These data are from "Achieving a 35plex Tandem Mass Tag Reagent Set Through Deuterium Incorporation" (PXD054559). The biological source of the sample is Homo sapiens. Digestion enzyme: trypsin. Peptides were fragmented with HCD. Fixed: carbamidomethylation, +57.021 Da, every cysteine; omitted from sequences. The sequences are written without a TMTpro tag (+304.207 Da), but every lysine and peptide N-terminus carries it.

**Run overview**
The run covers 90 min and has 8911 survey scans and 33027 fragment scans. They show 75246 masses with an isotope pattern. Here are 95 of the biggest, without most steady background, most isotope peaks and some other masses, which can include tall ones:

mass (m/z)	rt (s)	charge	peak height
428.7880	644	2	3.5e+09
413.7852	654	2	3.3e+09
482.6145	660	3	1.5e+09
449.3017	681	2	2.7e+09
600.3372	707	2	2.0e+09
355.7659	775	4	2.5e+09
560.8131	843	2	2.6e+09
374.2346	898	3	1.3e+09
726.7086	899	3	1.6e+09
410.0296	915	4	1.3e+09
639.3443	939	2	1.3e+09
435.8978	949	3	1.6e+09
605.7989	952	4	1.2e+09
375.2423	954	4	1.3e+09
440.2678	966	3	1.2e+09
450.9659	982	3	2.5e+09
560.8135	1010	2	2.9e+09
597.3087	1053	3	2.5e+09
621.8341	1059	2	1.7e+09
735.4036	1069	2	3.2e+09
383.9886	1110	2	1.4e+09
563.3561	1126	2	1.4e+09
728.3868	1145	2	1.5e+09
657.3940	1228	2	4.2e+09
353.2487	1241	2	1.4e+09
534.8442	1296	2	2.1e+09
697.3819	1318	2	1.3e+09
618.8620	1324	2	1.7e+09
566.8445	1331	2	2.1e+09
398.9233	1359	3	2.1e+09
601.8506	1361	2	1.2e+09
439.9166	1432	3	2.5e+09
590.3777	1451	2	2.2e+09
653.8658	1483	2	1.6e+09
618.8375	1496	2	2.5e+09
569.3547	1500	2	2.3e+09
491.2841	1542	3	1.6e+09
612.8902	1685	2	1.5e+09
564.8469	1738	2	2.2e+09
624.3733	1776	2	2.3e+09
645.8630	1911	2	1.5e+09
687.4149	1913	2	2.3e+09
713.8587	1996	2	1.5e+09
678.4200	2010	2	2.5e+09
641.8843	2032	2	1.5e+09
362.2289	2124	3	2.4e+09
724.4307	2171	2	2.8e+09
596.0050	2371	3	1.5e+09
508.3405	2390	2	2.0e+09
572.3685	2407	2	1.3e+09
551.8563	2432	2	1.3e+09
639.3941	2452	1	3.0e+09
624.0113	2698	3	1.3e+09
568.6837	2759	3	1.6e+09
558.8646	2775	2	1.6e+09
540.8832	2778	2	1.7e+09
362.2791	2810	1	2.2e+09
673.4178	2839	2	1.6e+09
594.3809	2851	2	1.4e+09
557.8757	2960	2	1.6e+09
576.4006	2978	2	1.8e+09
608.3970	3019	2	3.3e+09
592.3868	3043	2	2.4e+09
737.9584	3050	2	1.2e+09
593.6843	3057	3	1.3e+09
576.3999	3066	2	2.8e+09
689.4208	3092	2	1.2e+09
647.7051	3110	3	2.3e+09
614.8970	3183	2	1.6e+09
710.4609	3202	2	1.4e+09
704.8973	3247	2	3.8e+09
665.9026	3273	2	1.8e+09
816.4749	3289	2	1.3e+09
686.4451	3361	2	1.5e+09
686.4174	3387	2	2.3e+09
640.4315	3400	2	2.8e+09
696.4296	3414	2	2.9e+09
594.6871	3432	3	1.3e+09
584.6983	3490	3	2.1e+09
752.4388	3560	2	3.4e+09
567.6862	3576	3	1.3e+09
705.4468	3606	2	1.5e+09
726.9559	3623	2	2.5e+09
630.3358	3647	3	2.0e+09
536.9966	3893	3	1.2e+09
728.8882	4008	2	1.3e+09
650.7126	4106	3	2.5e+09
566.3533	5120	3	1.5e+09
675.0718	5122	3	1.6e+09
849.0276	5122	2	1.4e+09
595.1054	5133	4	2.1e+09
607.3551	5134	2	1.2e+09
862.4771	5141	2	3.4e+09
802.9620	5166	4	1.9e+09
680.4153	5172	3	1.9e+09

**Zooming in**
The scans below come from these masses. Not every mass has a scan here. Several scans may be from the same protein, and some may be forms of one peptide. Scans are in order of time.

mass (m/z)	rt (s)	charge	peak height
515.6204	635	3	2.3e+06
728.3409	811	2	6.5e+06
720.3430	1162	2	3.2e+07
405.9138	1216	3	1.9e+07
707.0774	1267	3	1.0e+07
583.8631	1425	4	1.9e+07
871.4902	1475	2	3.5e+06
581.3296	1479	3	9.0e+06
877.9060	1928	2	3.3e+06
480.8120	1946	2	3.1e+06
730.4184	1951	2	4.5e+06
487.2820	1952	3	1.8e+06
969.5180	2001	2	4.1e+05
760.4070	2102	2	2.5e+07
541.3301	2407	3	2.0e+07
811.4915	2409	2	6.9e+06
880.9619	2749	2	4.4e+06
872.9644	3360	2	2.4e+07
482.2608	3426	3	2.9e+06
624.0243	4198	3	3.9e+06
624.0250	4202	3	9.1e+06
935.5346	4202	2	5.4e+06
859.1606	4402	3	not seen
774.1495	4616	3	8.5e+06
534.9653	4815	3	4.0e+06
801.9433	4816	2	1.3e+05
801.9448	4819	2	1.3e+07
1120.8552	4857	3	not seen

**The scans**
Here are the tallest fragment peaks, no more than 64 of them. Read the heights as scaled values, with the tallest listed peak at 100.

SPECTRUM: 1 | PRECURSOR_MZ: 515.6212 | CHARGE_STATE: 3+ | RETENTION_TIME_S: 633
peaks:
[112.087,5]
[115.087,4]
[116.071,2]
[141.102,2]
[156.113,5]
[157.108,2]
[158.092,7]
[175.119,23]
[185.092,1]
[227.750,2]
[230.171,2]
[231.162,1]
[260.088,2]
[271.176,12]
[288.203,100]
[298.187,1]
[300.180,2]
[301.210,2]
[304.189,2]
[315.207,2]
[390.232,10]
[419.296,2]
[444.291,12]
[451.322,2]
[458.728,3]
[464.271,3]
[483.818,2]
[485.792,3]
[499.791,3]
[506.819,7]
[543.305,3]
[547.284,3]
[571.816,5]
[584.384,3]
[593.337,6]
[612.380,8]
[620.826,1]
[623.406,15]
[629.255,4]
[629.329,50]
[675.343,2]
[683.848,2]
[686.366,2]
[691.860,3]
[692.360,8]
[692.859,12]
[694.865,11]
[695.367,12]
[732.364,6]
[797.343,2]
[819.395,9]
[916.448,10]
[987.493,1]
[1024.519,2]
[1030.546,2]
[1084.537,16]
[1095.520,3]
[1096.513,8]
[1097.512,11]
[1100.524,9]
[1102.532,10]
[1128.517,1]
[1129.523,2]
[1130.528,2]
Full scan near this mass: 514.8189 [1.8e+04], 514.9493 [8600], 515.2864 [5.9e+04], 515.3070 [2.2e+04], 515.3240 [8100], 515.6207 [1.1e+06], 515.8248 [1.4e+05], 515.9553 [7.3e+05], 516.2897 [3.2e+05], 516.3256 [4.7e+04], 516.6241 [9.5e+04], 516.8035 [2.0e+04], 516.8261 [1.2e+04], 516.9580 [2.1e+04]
Annotation:
175.119 → y1
288.203 → y2
547.284 → y5
675.343 → y7
732.364 → y8
819.395 → y9
916.448 → y10
458.728 → y10²⁺
987.493 → y11
1084.537 → y12
231.162 → b1²⁺
315.207 → b3²⁺
464.271 → b7²⁺
499.791 → b8²⁺
543.305 → b9²⁺
571.816 → b10²⁺
629.329 → b11²⁺
157.108 → y1-H2O
158.092 → y1-NH3
271.176 → y2-NH3
612.380 → b3-NH3
185.092 → int PS
260.088 → int SGD
112.087 → Imm-R-NH3
Peptide: RPAPSGGASGDLR (firm, 99%)

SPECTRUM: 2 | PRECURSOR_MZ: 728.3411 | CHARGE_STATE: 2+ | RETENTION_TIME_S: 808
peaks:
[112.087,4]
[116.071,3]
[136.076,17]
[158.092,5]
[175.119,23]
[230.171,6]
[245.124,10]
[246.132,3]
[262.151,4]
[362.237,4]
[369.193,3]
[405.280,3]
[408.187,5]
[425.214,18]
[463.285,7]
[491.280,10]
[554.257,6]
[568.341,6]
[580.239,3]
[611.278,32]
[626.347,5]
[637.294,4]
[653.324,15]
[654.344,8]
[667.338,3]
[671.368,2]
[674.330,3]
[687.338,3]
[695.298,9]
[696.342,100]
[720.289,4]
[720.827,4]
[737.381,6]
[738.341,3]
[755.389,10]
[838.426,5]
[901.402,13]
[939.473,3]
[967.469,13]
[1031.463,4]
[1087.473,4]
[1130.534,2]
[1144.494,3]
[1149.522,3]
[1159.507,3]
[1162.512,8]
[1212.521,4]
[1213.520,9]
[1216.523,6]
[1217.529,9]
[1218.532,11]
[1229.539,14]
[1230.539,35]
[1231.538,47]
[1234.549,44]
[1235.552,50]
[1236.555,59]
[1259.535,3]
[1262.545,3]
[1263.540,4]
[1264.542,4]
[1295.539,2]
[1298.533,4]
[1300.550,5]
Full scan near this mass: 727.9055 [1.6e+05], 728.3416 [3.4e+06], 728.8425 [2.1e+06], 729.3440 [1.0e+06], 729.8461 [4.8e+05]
Annotation:
175.119 → y1
262.151 → y2
425.214 → y3
554.257 → y4
362.237 → b1
491.280 → b2
654.344 → b3
755.389 → b4
1031.463 → b6
158.092 → y1-NH3
245.124 → y2-NH3
408.187 → y3-NH3
637.294 → y5-CH4SO
738.341 → y6-CH4SO
901.402 → y7-CH4SO
737.381 → b4-H2O
838.426 → b5-CH4SO
967.469 → b6-CH4SO
1130.534 → b7-CH4SO
1263.540 → b8-H2O
463.285 → a2
626.347 → a3
696.342 → parent-CH4SO²⁺
112.087 → Imm-R-NH3
136.076 → Imm-Y
1264.542 → b8-H2O 13C
Peptide: GEYTM[+15.9949]EYSR (firm, 99%)

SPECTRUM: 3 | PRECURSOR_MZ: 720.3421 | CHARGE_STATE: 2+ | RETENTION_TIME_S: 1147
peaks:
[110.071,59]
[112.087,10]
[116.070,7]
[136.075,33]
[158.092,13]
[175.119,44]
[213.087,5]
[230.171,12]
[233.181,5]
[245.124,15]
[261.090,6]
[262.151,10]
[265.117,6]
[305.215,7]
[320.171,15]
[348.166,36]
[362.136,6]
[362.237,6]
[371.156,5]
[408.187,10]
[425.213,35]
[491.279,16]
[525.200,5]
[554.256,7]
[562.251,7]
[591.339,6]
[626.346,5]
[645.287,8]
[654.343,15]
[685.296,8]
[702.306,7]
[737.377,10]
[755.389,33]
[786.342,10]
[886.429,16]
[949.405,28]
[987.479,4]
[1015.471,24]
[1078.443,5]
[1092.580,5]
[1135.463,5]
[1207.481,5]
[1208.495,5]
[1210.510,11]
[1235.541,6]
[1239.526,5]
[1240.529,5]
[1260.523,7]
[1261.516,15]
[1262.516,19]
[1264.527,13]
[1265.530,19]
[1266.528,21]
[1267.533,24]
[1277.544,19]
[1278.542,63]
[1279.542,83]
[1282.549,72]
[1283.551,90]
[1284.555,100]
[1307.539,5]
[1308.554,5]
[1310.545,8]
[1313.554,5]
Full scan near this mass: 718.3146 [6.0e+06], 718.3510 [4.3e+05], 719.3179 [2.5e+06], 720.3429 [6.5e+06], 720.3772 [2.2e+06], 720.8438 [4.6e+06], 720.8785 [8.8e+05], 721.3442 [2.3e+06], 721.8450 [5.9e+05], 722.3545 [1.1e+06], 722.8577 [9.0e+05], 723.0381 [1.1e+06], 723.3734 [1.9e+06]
Against scan 2, the neutral mass is about 16.00 Da lighter. Recurring here: that scan's b1, b2, b3, b4, y1, y2, y3 and y4. Moved by the same mass: scan 2's b6 to 1015.471.
Annotation:
175.119 → y1
262.151 → y2
425.213 → y3
554.256 → y4
685.296 → y5
786.342 → y6
949.405 → y7
1078.443 → y8
362.237 → b1
491.279 → b2
654.343 → b3
755.389 → b4
886.429 → b5
1015.471 → b6
158.092 → y1-NH3
245.124 → y2-NH3
408.187 → y3-NH3
737.377 → b4-H2O
626.346 → a3
987.479 → a6
362.136 → int TME
525.200 → int EYTM
112.087 → Imm-R-NH3
136.075 → Imm-Y
305.215 → tag ion
Peptide: GEYTMEYSR (firm, 99%)

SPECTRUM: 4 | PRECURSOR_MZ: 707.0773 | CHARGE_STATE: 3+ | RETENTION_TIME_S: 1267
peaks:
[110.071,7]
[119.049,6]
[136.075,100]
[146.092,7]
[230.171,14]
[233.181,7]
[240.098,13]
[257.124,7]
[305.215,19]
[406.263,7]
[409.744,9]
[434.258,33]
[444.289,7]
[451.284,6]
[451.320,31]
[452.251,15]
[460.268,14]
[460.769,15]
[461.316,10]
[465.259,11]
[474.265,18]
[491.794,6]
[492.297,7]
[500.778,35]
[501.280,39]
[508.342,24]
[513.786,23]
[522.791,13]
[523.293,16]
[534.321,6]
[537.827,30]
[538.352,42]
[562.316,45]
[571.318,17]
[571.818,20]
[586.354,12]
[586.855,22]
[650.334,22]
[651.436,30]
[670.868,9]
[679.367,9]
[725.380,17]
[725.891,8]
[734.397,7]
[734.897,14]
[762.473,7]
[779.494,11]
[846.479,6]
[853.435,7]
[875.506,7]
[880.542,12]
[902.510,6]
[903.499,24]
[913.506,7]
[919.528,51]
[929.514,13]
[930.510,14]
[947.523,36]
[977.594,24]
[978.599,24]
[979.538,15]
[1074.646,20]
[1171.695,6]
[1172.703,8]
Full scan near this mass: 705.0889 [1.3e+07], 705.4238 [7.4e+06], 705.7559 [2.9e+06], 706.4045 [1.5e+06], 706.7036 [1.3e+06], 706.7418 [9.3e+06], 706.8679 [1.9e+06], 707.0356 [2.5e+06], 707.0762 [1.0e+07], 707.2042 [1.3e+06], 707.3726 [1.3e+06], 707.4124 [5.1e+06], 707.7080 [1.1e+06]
Annotation:
451.320 → y1
651.436 → y3
779.494 → y5
880.542 → y6
977.594 → y7
1074.646 → y8
537.827 → y8²⁺
406.263 → b1
762.473 → y5-NH3
305.215 → tag ion
978.599 → y7 13C
Peptide: TGGLDLPSPPTGASLK (good, 85%); else RPSNSTPPPTQLSK with an M+1 precursor (speculative, 10%)
Different peptides fit this precursor.

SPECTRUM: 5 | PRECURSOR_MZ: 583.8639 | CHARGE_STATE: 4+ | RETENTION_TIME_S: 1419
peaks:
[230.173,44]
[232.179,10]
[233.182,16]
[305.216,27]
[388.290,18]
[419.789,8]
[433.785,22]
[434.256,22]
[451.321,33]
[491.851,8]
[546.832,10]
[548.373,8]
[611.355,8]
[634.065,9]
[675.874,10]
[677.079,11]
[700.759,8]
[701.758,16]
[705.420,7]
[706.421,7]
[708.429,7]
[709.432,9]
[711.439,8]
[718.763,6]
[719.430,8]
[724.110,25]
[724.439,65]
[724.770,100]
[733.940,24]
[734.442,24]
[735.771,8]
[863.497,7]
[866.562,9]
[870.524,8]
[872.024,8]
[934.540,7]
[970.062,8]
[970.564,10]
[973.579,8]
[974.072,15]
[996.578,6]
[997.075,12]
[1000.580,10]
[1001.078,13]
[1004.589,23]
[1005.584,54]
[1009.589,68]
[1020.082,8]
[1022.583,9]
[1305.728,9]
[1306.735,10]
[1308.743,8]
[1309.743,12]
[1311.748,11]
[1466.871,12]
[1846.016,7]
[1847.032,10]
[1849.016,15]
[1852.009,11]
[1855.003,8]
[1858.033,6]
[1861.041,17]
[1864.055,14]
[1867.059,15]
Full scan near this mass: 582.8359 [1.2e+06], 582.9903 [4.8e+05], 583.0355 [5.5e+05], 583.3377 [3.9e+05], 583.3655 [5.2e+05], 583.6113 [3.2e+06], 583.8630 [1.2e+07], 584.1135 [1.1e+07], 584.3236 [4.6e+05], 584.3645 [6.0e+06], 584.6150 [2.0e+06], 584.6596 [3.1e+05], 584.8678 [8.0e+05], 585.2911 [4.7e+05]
Annotation:
451.321 → y1
491.851 → y3²⁺
1466.871 → y7
733.940 → y7²⁺
434.256 → b1
866.562 → b2
433.785 → b2²⁺
546.832 → b4²⁺
611.355 → b5²⁺
675.874 → b6²⁺
305.216 → tag ion
734.442 → y7²⁺ 13C
Peptide: EKPEEEVKK (firm, 99%)

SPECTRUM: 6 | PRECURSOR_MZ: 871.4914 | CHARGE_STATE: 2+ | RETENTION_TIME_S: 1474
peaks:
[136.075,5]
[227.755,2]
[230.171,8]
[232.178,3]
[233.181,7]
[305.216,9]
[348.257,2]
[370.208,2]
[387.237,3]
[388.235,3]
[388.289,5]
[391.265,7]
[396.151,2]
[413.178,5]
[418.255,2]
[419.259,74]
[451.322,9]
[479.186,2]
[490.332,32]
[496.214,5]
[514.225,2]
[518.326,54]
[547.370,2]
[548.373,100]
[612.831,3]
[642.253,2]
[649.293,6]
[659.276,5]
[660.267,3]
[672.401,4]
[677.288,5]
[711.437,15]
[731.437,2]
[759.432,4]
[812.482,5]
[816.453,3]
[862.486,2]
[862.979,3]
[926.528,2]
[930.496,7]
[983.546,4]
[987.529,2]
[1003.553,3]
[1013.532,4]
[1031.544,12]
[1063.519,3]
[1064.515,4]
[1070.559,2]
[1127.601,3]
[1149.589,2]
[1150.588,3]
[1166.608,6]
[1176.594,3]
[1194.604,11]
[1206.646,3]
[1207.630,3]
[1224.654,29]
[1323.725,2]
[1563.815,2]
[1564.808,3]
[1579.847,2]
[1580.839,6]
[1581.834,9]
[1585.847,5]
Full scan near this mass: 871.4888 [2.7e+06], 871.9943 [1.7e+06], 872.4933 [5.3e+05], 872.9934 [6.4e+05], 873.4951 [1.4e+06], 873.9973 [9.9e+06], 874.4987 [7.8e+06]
Annotation:
451.322 → y1
548.373 → y2
711.437 → y3
812.482 → y4
926.528 → y5
983.546 → y6
1127.601 → y8
1224.654 → y9
612.831 → y9²⁺
1323.725 → y10
419.259 → b1
518.326 → b2
672.401 → b4
759.432 → b5
816.453 → b6
930.496 → b7
1031.544 → b8
1194.604 → b9
1206.646 → y9-H2O
1207.630 → y9-NH3
1013.532 → b8-H2O
1176.594 → b9-H2O
391.265 → a1
490.332 → a2
731.437 → a5
1003.553 → a8
1166.608 → a9
862.486 → parent-H2O²⁺
862.979 → parent-NH3²⁺
413.178 → int PGSGN
514.225 → int PGSGNT
136.075 → Imm-Y
305.216 → tag ion
Peptide: NVPGSGNTYPK (firm, 99%)

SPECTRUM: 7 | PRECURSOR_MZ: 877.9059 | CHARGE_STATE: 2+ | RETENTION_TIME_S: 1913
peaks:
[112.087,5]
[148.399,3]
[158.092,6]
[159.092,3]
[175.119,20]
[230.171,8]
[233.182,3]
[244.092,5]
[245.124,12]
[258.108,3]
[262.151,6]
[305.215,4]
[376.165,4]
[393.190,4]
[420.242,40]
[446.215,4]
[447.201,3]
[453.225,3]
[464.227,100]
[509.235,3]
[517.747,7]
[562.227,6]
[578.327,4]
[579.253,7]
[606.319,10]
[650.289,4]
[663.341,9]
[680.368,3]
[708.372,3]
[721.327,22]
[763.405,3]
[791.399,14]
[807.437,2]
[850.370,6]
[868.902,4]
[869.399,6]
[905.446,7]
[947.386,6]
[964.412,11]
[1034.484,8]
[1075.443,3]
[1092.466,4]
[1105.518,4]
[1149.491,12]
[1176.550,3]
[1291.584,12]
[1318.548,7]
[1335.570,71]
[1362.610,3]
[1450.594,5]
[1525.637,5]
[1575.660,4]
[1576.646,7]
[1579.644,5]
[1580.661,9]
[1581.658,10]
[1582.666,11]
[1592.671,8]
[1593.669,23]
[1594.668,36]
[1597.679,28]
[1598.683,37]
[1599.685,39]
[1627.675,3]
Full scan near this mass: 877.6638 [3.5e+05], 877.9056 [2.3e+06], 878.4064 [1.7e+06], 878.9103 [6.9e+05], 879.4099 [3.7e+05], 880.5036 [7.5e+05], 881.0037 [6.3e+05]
Annotation:
175.119 → y1
262.151 → y2
393.190 → y3
464.227 → y4
579.253 → y5
650.289 → y6
721.327 → y7
850.370 → y8
964.412 → y9
1092.466 → y10
1149.491 → y11
1335.570 → y12
420.242 → b1
606.319 → b2
663.341 → b3
791.399 → b4
905.446 → b5
1034.484 → b6
1105.518 → b7
1176.550 → b8
1291.584 → b9
1362.610 → b10
158.092 → y1-NH3
245.124 → y2-NH3
376.165 → y3-NH3
446.215 → y4-H2O
447.201 → y4-NH3
562.227 → y5-NH3
947.386 → y9-NH3
1075.443 → y10-NH3
1318.548 → y12-NH3
578.327 → a2
763.405 → a4
868.902 → parent-H2O²⁺
869.399 → parent-NH3²⁺
244.092 → int NE
258.108 → int AAD
112.087 → Imm-R-NH3
159.092 → Imm-W
305.215 → tag ion
Peptide: DWGQNEAADAMSR (firm, 99%)

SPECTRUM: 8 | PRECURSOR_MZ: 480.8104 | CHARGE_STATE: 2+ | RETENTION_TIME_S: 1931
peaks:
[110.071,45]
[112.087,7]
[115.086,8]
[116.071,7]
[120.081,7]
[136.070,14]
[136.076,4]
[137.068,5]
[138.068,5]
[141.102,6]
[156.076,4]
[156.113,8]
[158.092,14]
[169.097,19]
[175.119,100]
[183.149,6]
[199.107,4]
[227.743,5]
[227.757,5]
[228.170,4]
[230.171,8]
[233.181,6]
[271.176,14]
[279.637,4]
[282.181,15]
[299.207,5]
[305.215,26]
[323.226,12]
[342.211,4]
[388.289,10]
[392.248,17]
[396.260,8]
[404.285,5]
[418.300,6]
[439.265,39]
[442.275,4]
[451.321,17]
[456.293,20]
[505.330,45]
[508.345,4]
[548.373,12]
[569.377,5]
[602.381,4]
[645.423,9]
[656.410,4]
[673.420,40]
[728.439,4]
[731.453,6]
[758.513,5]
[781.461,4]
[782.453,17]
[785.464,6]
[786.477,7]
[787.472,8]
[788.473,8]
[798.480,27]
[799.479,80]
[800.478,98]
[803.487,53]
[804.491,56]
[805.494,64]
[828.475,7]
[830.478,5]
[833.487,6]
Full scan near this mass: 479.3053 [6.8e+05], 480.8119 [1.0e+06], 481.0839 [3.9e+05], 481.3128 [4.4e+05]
Annotation: no assignments
Peptide: not identified

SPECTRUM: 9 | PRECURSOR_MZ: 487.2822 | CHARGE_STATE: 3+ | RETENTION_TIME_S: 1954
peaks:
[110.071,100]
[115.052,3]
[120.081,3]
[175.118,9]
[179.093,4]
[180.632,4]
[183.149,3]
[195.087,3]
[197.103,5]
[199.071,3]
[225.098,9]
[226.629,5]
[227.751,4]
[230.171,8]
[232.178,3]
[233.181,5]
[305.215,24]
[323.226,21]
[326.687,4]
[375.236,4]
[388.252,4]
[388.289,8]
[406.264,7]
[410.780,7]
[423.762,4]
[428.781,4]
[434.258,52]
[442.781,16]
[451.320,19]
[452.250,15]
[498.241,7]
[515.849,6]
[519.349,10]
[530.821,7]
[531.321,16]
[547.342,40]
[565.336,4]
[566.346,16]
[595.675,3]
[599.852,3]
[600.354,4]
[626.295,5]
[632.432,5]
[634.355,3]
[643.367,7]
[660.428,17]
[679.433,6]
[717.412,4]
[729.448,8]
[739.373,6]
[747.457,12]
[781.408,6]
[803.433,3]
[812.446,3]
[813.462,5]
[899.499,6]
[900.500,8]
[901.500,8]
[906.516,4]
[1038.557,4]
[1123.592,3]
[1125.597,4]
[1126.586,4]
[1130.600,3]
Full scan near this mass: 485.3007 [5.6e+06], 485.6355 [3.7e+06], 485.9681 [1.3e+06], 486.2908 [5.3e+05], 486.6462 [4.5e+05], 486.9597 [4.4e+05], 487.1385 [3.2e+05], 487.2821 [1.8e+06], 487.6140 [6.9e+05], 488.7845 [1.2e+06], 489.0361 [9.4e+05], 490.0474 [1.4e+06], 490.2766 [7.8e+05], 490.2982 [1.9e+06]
Annotation:
451.320 → y1
566.346 → y2
679.433 → y3
452.250 → b1
565.336 → b2
781.408 → b4
634.355 → b3-H2O
717.412 → b4-CH4SO
305.215 → tag ion
Peptide: M[+15.9949]ISEIDK (good, 90%)

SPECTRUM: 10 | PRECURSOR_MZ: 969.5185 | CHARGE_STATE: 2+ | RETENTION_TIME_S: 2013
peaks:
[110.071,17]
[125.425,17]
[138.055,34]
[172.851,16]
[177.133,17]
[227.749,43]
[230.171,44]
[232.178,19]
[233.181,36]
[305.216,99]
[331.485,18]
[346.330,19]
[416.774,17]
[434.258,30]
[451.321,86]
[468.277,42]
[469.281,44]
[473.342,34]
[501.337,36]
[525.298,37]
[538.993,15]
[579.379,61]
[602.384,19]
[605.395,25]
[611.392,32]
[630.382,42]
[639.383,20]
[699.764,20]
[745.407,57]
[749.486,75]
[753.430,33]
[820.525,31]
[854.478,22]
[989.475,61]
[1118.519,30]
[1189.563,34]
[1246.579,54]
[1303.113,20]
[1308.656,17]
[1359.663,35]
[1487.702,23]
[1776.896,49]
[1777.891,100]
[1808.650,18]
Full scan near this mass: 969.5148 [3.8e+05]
Annotation:
451.321 → y1
579.379 → y2
749.486 → y4
820.525 → y5
1308.656 → y9
501.337 → b2
630.382 → b3
745.407 → b4
989.475 → b6
1118.519 → b7
1189.563 → b8
1246.579 → b9
1359.663 → b10
473.342 → a2
602.384 → a3
305.216 → tag ion
Peptide: PVEDEDEAGLQK (firm, 99%)

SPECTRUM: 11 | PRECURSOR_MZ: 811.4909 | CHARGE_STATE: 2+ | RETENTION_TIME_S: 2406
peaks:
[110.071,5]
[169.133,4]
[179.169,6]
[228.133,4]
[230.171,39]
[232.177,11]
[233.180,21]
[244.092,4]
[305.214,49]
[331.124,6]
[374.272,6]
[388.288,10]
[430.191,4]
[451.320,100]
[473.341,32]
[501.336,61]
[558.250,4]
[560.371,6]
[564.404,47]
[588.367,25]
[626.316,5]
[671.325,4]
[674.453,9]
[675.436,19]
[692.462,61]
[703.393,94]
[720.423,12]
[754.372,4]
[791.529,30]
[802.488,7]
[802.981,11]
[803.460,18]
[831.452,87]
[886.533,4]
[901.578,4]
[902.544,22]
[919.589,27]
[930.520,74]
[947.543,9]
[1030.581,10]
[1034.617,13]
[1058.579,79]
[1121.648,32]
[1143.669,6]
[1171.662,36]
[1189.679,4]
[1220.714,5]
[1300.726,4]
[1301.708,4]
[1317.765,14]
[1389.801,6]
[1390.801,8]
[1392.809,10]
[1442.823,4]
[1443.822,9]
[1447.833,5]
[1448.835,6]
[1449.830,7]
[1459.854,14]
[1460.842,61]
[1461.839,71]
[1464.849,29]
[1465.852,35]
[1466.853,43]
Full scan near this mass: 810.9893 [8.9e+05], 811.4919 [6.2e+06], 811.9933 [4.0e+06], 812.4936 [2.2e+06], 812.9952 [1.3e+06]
Annotation:
451.320 → y1
564.404 → y2
692.462 → y3
791.529 → y4
919.589 → y5
1034.617 → y6
1121.648 → y7
1220.714 → y8
501.336 → b2
588.367 → b3
703.393 → b4
831.452 → b5
930.520 → b6
1058.579 → b7
1171.662 → b8
674.453 → y3-H2O
675.436 → y3-NH3
374.272 → a1
473.341 → a2
560.371 → a3
803.460 → a5
1030.581 → a7
1143.669 → a8
802.488 → parent-H2O²⁺
802.981 → parent-NH3²⁺
228.133 → int QV
244.092 → int DQ
331.124 → int SDQ
430.191 → int VSDQ
305.214 → tag ion
Peptide: PVSDQVQIK (firm, 99%)

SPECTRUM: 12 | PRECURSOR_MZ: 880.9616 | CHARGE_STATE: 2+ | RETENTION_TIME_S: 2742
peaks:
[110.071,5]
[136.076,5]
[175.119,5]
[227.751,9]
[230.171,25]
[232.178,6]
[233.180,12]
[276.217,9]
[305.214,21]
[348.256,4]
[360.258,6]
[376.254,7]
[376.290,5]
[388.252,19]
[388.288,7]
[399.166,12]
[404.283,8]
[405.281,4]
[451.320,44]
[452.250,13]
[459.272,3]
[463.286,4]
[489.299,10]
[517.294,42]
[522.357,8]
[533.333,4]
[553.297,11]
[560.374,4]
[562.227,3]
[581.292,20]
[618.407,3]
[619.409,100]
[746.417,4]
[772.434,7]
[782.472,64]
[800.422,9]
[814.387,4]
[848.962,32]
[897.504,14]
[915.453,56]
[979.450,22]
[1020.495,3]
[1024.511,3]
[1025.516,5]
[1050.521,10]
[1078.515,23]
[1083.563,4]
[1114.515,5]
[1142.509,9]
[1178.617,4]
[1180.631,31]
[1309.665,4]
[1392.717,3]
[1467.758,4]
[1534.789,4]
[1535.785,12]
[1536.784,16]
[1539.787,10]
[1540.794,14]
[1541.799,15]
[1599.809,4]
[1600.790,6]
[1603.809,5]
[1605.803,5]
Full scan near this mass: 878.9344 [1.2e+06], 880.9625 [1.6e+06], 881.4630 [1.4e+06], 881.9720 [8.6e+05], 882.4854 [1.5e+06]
Annotation:
451.320 → y1
522.357 → y2
619.409 → y3
782.472 → y4
897.504 → y5
1180.631 → y7
1309.665 → y8
452.250 → b1
581.292 → b2
979.450 → b5
1142.509 → b6
517.294 → b2-CH4SO
800.422 → b4-CH4SO
915.453 → b5-CH4SO
1078.515 → b6-CH4SO
553.297 → a2
1114.515 → a6
848.962 → parent-CH4SO²⁺
399.166 → int PWD
562.227 → int PWDY
136.076 → Imm-Y
305.214 → tag ion
Peptide: M[+15.9949]EPWDYPAK (firm, 99%)

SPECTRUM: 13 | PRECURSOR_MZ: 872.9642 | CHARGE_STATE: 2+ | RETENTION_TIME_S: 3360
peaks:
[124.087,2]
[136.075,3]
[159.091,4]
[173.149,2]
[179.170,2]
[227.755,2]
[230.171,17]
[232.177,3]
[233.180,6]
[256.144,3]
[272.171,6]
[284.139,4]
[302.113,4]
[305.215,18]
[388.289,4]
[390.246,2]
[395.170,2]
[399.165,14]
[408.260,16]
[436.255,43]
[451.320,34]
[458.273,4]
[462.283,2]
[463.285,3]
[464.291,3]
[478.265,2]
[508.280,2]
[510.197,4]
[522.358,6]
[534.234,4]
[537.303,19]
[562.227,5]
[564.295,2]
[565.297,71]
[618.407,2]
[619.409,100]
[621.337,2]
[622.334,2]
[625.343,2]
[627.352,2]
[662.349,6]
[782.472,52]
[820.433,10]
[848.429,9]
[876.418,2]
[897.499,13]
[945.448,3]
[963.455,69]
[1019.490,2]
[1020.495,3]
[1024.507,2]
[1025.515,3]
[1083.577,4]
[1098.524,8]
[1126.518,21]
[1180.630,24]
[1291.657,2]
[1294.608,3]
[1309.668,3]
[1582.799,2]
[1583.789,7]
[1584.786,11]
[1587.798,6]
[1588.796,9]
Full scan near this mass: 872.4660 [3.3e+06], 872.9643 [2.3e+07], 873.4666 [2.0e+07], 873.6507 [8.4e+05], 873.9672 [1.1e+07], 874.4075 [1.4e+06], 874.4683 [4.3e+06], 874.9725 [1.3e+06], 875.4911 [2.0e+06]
Compared with scan 12, this peptide measures about 15.99 Da lighter. The peaks in common include that scan's y1, y2, y3, y4, y5, y7 and y8. Moved by the same mass: scan 12's b1 to 436.255, b2 to 565.297, b5 to 963.455, b6 to 1126.518.
Annotation:
451.320 → y1
522.358 → y2
619.409 → y3
782.472 → y4
897.499 → y5
1083.577 → y6
1180.630 → y7
1309.668 → y8
436.255 → b1
565.297 → b2
662.349 → b3
848.429 → b4
963.455 → b5
1126.518 → b6
1294.608 → b8
1291.657 → y8-H2O
945.448 → b5-H2O
408.260 → a1
537.303 → a2
820.433 → a4
1098.524 → a6
256.144 → int PW-CO
284.139 → int PW
302.113 → int WD
399.165 → int PWD
562.227 → int PWDY
136.075 → Imm-Y
159.091 → Imm-W
305.215 → tag ion
Peptide: MEPWDYPAK (firm, 99%)

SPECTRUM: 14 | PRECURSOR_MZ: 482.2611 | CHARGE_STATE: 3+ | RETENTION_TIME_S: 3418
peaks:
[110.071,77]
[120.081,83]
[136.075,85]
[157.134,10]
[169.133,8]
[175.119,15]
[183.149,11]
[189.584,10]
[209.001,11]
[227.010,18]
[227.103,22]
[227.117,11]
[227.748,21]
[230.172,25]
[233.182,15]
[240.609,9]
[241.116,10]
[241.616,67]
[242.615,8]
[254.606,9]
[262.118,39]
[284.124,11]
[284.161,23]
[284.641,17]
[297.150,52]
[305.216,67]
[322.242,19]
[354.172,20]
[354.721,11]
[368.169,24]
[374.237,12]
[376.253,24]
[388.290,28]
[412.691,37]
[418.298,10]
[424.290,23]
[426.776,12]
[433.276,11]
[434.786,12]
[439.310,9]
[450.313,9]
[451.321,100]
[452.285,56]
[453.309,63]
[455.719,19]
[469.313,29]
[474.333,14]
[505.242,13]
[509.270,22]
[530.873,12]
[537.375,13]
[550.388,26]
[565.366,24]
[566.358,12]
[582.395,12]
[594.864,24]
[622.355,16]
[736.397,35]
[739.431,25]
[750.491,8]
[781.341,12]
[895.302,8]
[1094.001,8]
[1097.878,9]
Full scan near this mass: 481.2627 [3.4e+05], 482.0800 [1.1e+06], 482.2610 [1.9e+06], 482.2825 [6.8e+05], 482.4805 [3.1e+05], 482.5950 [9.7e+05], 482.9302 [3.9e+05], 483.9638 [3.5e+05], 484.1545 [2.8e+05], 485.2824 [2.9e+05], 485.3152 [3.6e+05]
Annotation: no assignments
Peptide: unassigned

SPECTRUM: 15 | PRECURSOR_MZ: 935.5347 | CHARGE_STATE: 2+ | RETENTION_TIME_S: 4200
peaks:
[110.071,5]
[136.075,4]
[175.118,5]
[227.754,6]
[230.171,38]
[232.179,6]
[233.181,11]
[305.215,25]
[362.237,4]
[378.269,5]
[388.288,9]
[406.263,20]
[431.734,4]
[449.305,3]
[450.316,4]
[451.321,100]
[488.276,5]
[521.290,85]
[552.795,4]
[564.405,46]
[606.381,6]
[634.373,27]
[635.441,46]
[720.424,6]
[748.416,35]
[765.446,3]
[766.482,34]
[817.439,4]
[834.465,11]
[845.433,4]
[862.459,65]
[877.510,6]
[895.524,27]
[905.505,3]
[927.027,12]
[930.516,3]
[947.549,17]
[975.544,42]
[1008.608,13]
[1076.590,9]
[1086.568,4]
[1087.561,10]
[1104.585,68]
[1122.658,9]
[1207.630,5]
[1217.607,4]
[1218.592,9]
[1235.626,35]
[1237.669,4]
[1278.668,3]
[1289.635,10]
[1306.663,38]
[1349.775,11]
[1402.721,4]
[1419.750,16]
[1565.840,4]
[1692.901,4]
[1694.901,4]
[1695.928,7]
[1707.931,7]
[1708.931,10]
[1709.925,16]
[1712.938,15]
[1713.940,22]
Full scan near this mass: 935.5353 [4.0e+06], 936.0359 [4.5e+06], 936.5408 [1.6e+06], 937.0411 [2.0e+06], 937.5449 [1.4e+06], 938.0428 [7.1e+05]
Annotation:
451.321 → y1
564.405 → y2
635.441 → y3
766.482 → y4
895.524 → y5
1008.608 → y6
1122.658 → y7
1349.775 → y9
406.263 → b1
521.290 → b2
634.373 → b3
748.416 → b4
862.459 → b5
975.544 → b6
1104.585 → b7
1235.626 → b8
1306.663 → b9
1419.750 → b10
877.510 → y5-H2O
845.433 → b5-NH3
1086.568 → b7-H2O
1087.561 → b7-NH3
1217.607 → b8-H2O
1218.592 → b8-NH3
1289.635 → b9-NH3
1402.721 → b10-NH3
378.269 → a1
606.381 → a3
720.424 → a4
834.465 → a5
947.549 → a6
1076.590 → a7
1207.630 → a8
1278.668 → a9
927.027 → parent-NH3²⁺
305.215 → tag ion
Peptide: TDLNNLEMAIK (firm, 99%)

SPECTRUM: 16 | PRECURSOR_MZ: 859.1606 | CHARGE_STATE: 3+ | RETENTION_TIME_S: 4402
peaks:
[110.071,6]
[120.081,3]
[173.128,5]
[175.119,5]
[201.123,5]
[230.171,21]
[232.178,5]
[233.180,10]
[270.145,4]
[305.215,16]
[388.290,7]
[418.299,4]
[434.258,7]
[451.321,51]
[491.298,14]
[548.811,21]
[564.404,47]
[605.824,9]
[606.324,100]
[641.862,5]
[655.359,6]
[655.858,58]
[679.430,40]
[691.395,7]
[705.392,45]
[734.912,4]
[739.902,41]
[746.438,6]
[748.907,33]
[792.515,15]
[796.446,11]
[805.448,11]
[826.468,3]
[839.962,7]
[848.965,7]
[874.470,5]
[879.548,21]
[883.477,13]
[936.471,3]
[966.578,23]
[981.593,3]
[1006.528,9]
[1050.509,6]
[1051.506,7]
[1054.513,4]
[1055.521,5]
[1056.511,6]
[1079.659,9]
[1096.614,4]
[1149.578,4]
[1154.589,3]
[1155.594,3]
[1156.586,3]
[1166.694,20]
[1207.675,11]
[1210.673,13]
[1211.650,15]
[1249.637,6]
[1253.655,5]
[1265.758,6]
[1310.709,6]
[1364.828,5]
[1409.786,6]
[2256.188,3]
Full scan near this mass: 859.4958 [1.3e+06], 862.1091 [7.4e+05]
Annotation:
451.321 → y1
564.404 → y2
679.430 → y3
792.515 → y4
879.548 → y5
966.578 → y6
1079.659 → y7
1166.694 → y8
1265.758 → y9
1364.828 → y10
434.258 → b1
981.593 → b3
491.298 → b3²⁺
1096.614 → b4
548.811 → b4²⁺
1211.650 → b5
606.324 → b5²⁺
1310.709 → b6
655.858 → b6²⁺
1409.786 → b7
705.392 → b7²⁺
748.907 → b8²⁺
805.448 → b9²⁺
848.965 → b10²⁺
1006.528 → b13²⁺
739.902 → b8-H2O²⁺
796.446 → b9-H2O²⁺
839.962 → b10-H2O²⁺
883.477 → b11-H2O²⁺
173.128 → int SL-CO
201.123 → int SL
305.215 → tag ion
Peptide: EKDDDVVSLSSLDLK (firm, 99%)

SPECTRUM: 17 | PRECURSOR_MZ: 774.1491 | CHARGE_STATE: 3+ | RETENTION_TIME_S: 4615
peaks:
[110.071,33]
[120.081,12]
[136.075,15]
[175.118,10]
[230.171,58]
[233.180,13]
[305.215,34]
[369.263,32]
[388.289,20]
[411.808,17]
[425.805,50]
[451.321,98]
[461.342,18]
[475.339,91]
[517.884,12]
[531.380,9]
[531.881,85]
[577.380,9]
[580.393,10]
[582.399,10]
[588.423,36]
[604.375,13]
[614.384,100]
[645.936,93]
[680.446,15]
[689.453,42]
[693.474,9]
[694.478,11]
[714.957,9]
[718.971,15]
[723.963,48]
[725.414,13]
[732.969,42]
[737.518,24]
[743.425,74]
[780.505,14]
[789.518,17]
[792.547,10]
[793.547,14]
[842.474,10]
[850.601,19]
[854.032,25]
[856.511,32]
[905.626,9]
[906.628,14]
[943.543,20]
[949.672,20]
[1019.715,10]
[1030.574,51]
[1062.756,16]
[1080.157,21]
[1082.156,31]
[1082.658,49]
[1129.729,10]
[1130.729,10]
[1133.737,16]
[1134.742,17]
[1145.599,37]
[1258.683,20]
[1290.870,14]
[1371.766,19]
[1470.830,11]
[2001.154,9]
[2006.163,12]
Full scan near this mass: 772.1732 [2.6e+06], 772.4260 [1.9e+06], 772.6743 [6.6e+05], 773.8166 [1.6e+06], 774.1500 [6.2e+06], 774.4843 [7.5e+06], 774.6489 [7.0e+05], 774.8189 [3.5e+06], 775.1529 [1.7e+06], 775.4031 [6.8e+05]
Annotation:
451.321 → y1
1145.599 → y7
1258.683 → y8
1371.766 → y9
737.518 → b1
369.263 → b1²⁺
949.672 → b3
475.339 → b3²⁺
1062.756 → b4
531.881 → b4²⁺
588.423 → b5²⁺
120.081 → Imm-F
305.215 → tag ion
Peptide: KVILIVGFMEMK (fair, 65%); else KIVLIVGFMEMK (speculative, 25%)
The peaks leave doubt about the order of one residue pair.

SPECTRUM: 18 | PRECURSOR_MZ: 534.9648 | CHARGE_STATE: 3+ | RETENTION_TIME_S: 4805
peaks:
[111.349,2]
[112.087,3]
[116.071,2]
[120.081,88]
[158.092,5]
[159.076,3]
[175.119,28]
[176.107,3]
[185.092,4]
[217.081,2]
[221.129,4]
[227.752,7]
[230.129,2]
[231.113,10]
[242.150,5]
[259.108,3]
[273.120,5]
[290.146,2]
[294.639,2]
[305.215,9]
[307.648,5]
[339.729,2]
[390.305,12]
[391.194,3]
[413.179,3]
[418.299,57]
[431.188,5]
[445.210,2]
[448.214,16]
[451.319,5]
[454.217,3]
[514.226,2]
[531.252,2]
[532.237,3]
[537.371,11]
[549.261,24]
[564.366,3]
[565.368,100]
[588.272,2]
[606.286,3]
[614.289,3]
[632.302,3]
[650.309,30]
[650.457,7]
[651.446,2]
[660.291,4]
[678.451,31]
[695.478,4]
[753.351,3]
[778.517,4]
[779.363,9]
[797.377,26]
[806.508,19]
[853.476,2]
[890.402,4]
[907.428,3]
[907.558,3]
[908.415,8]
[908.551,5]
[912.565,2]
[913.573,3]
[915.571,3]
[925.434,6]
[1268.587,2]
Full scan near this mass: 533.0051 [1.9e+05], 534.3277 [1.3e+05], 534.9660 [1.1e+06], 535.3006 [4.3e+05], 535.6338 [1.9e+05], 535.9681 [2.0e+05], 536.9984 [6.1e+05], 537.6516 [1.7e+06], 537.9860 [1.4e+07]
Annotation:
175.119 → y1
290.146 → y2
391.194 → y3
448.214 → y4
549.261 → y5
650.309 → y6
797.377 → y7
925.434 → y8
418.299 → b1
565.368 → b2
678.451 → b3
806.508 → b4
158.092 → y1-NH3
273.120 → y2-NH3
431.188 → y4-NH3
531.252 → y5-H2O
532.237 → y5-NH3
632.302 → y6-H2O
779.363 → y7-H2O
907.428 → y8-H2O
908.415 → y8-NH3
454.217 → y8-H2O²⁺
390.305 → a1
537.371 → a2
650.457 → a3
778.517 → a4
159.076 → int TG
217.081 → int TD
242.150 → int LQ
112.087 → Imm-R-NH3
120.081 → Imm-F
305.215 → tag ion
Peptide: LFLQFTTGTDR (firm, 99%)

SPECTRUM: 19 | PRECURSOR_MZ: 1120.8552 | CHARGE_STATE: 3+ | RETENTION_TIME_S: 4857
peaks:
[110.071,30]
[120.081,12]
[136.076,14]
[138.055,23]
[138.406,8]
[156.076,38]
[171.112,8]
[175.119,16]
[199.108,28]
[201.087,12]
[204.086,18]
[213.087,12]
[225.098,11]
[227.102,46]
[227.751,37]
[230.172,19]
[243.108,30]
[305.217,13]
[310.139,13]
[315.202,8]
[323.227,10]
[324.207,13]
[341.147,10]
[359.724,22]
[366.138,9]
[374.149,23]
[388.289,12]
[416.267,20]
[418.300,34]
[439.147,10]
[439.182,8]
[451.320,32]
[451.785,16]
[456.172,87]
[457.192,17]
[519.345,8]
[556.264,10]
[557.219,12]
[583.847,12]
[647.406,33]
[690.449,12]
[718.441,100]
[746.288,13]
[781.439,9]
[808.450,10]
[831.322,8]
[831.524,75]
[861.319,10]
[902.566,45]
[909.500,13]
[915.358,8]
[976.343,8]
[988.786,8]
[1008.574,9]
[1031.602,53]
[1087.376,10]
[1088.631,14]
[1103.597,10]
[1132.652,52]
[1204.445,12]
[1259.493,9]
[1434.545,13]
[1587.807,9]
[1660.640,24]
Annotation:
156.076 → y1
243.108 → y2
374.149 → y3
746.288 → y6
861.319 → y7
976.343 → y8
1204.445 → y10
1434.545 → y12
1660.640 → y14
418.300 → b1
519.345 → b2
647.406 → b3
718.441 → b4
831.524 → b5
902.566 → b6
1031.602 → b7
1132.652 → b8
1587.807 → b12
225.098 → y2-H2O
1087.376 → y9-H2O
690.449 → a4
171.112 → int TP-CO
199.108 → int TP
201.087 → int AE
227.102 → int PE
341.147 → int PEN
456.172 → int PEND
457.192 → int ETPE
556.264 → int PETEV
110.071 → Imm-H
305.217 → tag ion
Peptide: LTQAIAETPENDIPETEVEDDEGWMSH (firm, 99%)

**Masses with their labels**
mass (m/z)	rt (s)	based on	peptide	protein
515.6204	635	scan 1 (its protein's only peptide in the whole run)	RPAPSGGASGDLR	ZFP36L2 (rests on one peptide)
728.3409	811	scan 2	GEYTM[+15.9949]EYSR	GFM1
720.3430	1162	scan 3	GEYTMEYSR	GFM1
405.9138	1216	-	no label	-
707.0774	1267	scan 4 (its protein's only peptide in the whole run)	TGGLDLPSPPTGASLK	PCOLCE (rests on one peptide)
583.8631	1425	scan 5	EKPEEEVKK	CWC27
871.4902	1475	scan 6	NVPGSGNTYPK	CCDC47
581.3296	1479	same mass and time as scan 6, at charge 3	NVPGSGNTYPK	CCDC47
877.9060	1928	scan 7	DWGQNEAADAMSR	POLR3A
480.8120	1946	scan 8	no label	-
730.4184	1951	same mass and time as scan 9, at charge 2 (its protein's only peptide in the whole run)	M[+15.9949]ISEIDK	CETN2 (rests on one peptide)
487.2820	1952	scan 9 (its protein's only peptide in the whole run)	M[+15.9949]ISEIDK	CETN2 (rests on one peptide)
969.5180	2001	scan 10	PVEDEDEAGLQK	PCDH1
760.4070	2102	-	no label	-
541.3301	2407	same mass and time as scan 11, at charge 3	PVSDQVQIK	CCDC47
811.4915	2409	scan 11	PVSDQVQIK	CCDC47
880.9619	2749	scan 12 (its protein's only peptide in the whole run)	M[+15.9949]EPWDYPAK	MRPS34 (rests on one peptide)
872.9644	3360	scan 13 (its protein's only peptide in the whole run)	MEPWDYPAK	MRPS34 (rests on one peptide)
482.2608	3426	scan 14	no label	-
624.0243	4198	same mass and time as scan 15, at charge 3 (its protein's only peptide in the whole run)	TDLNNLEMAIK	OXR1 (rests on one peptide)
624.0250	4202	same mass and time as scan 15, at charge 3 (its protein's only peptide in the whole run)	TDLNNLEMAIK	OXR1 (rests on one peptide)
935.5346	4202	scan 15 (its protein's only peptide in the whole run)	TDLNNLEMAIK	OXR1 (rests on one peptide)
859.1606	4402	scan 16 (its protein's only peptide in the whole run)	EKDDDVVSLSSLDLK	NET1 (rests on one peptide)
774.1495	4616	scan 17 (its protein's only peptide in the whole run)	KVILIVGFMEMK (uncertain)	ARHGEF26, if the peptide is right (rests on one peptide)
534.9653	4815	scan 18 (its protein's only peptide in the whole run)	LFLQFTTGTDR	UBE3A (rests on one peptide)
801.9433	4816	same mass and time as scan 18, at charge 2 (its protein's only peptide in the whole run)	LFLQFTTGTDR	UBE3A (rests on one peptide)
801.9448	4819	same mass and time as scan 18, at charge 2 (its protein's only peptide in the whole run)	LFLQFTTGTDR	UBE3A (rests on one peptide)
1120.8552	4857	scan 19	LTQAIAETPENDIPETEVEDDEGWMSH	CWC27

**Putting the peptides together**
- Scans 5 and 19: 2 peptides of Spliceosome-associated protein CWC27 homolog (CWC27, Q6UX04). These scans cover residues 185-193 and 396-422 of its 472 residues.
- Scans 6 and 11: 2 peptides of PAT complex subunit CCDC47 (CCDC47, Q96A33). These scans cover residues 240-248 and 364-374 of its 483 residues.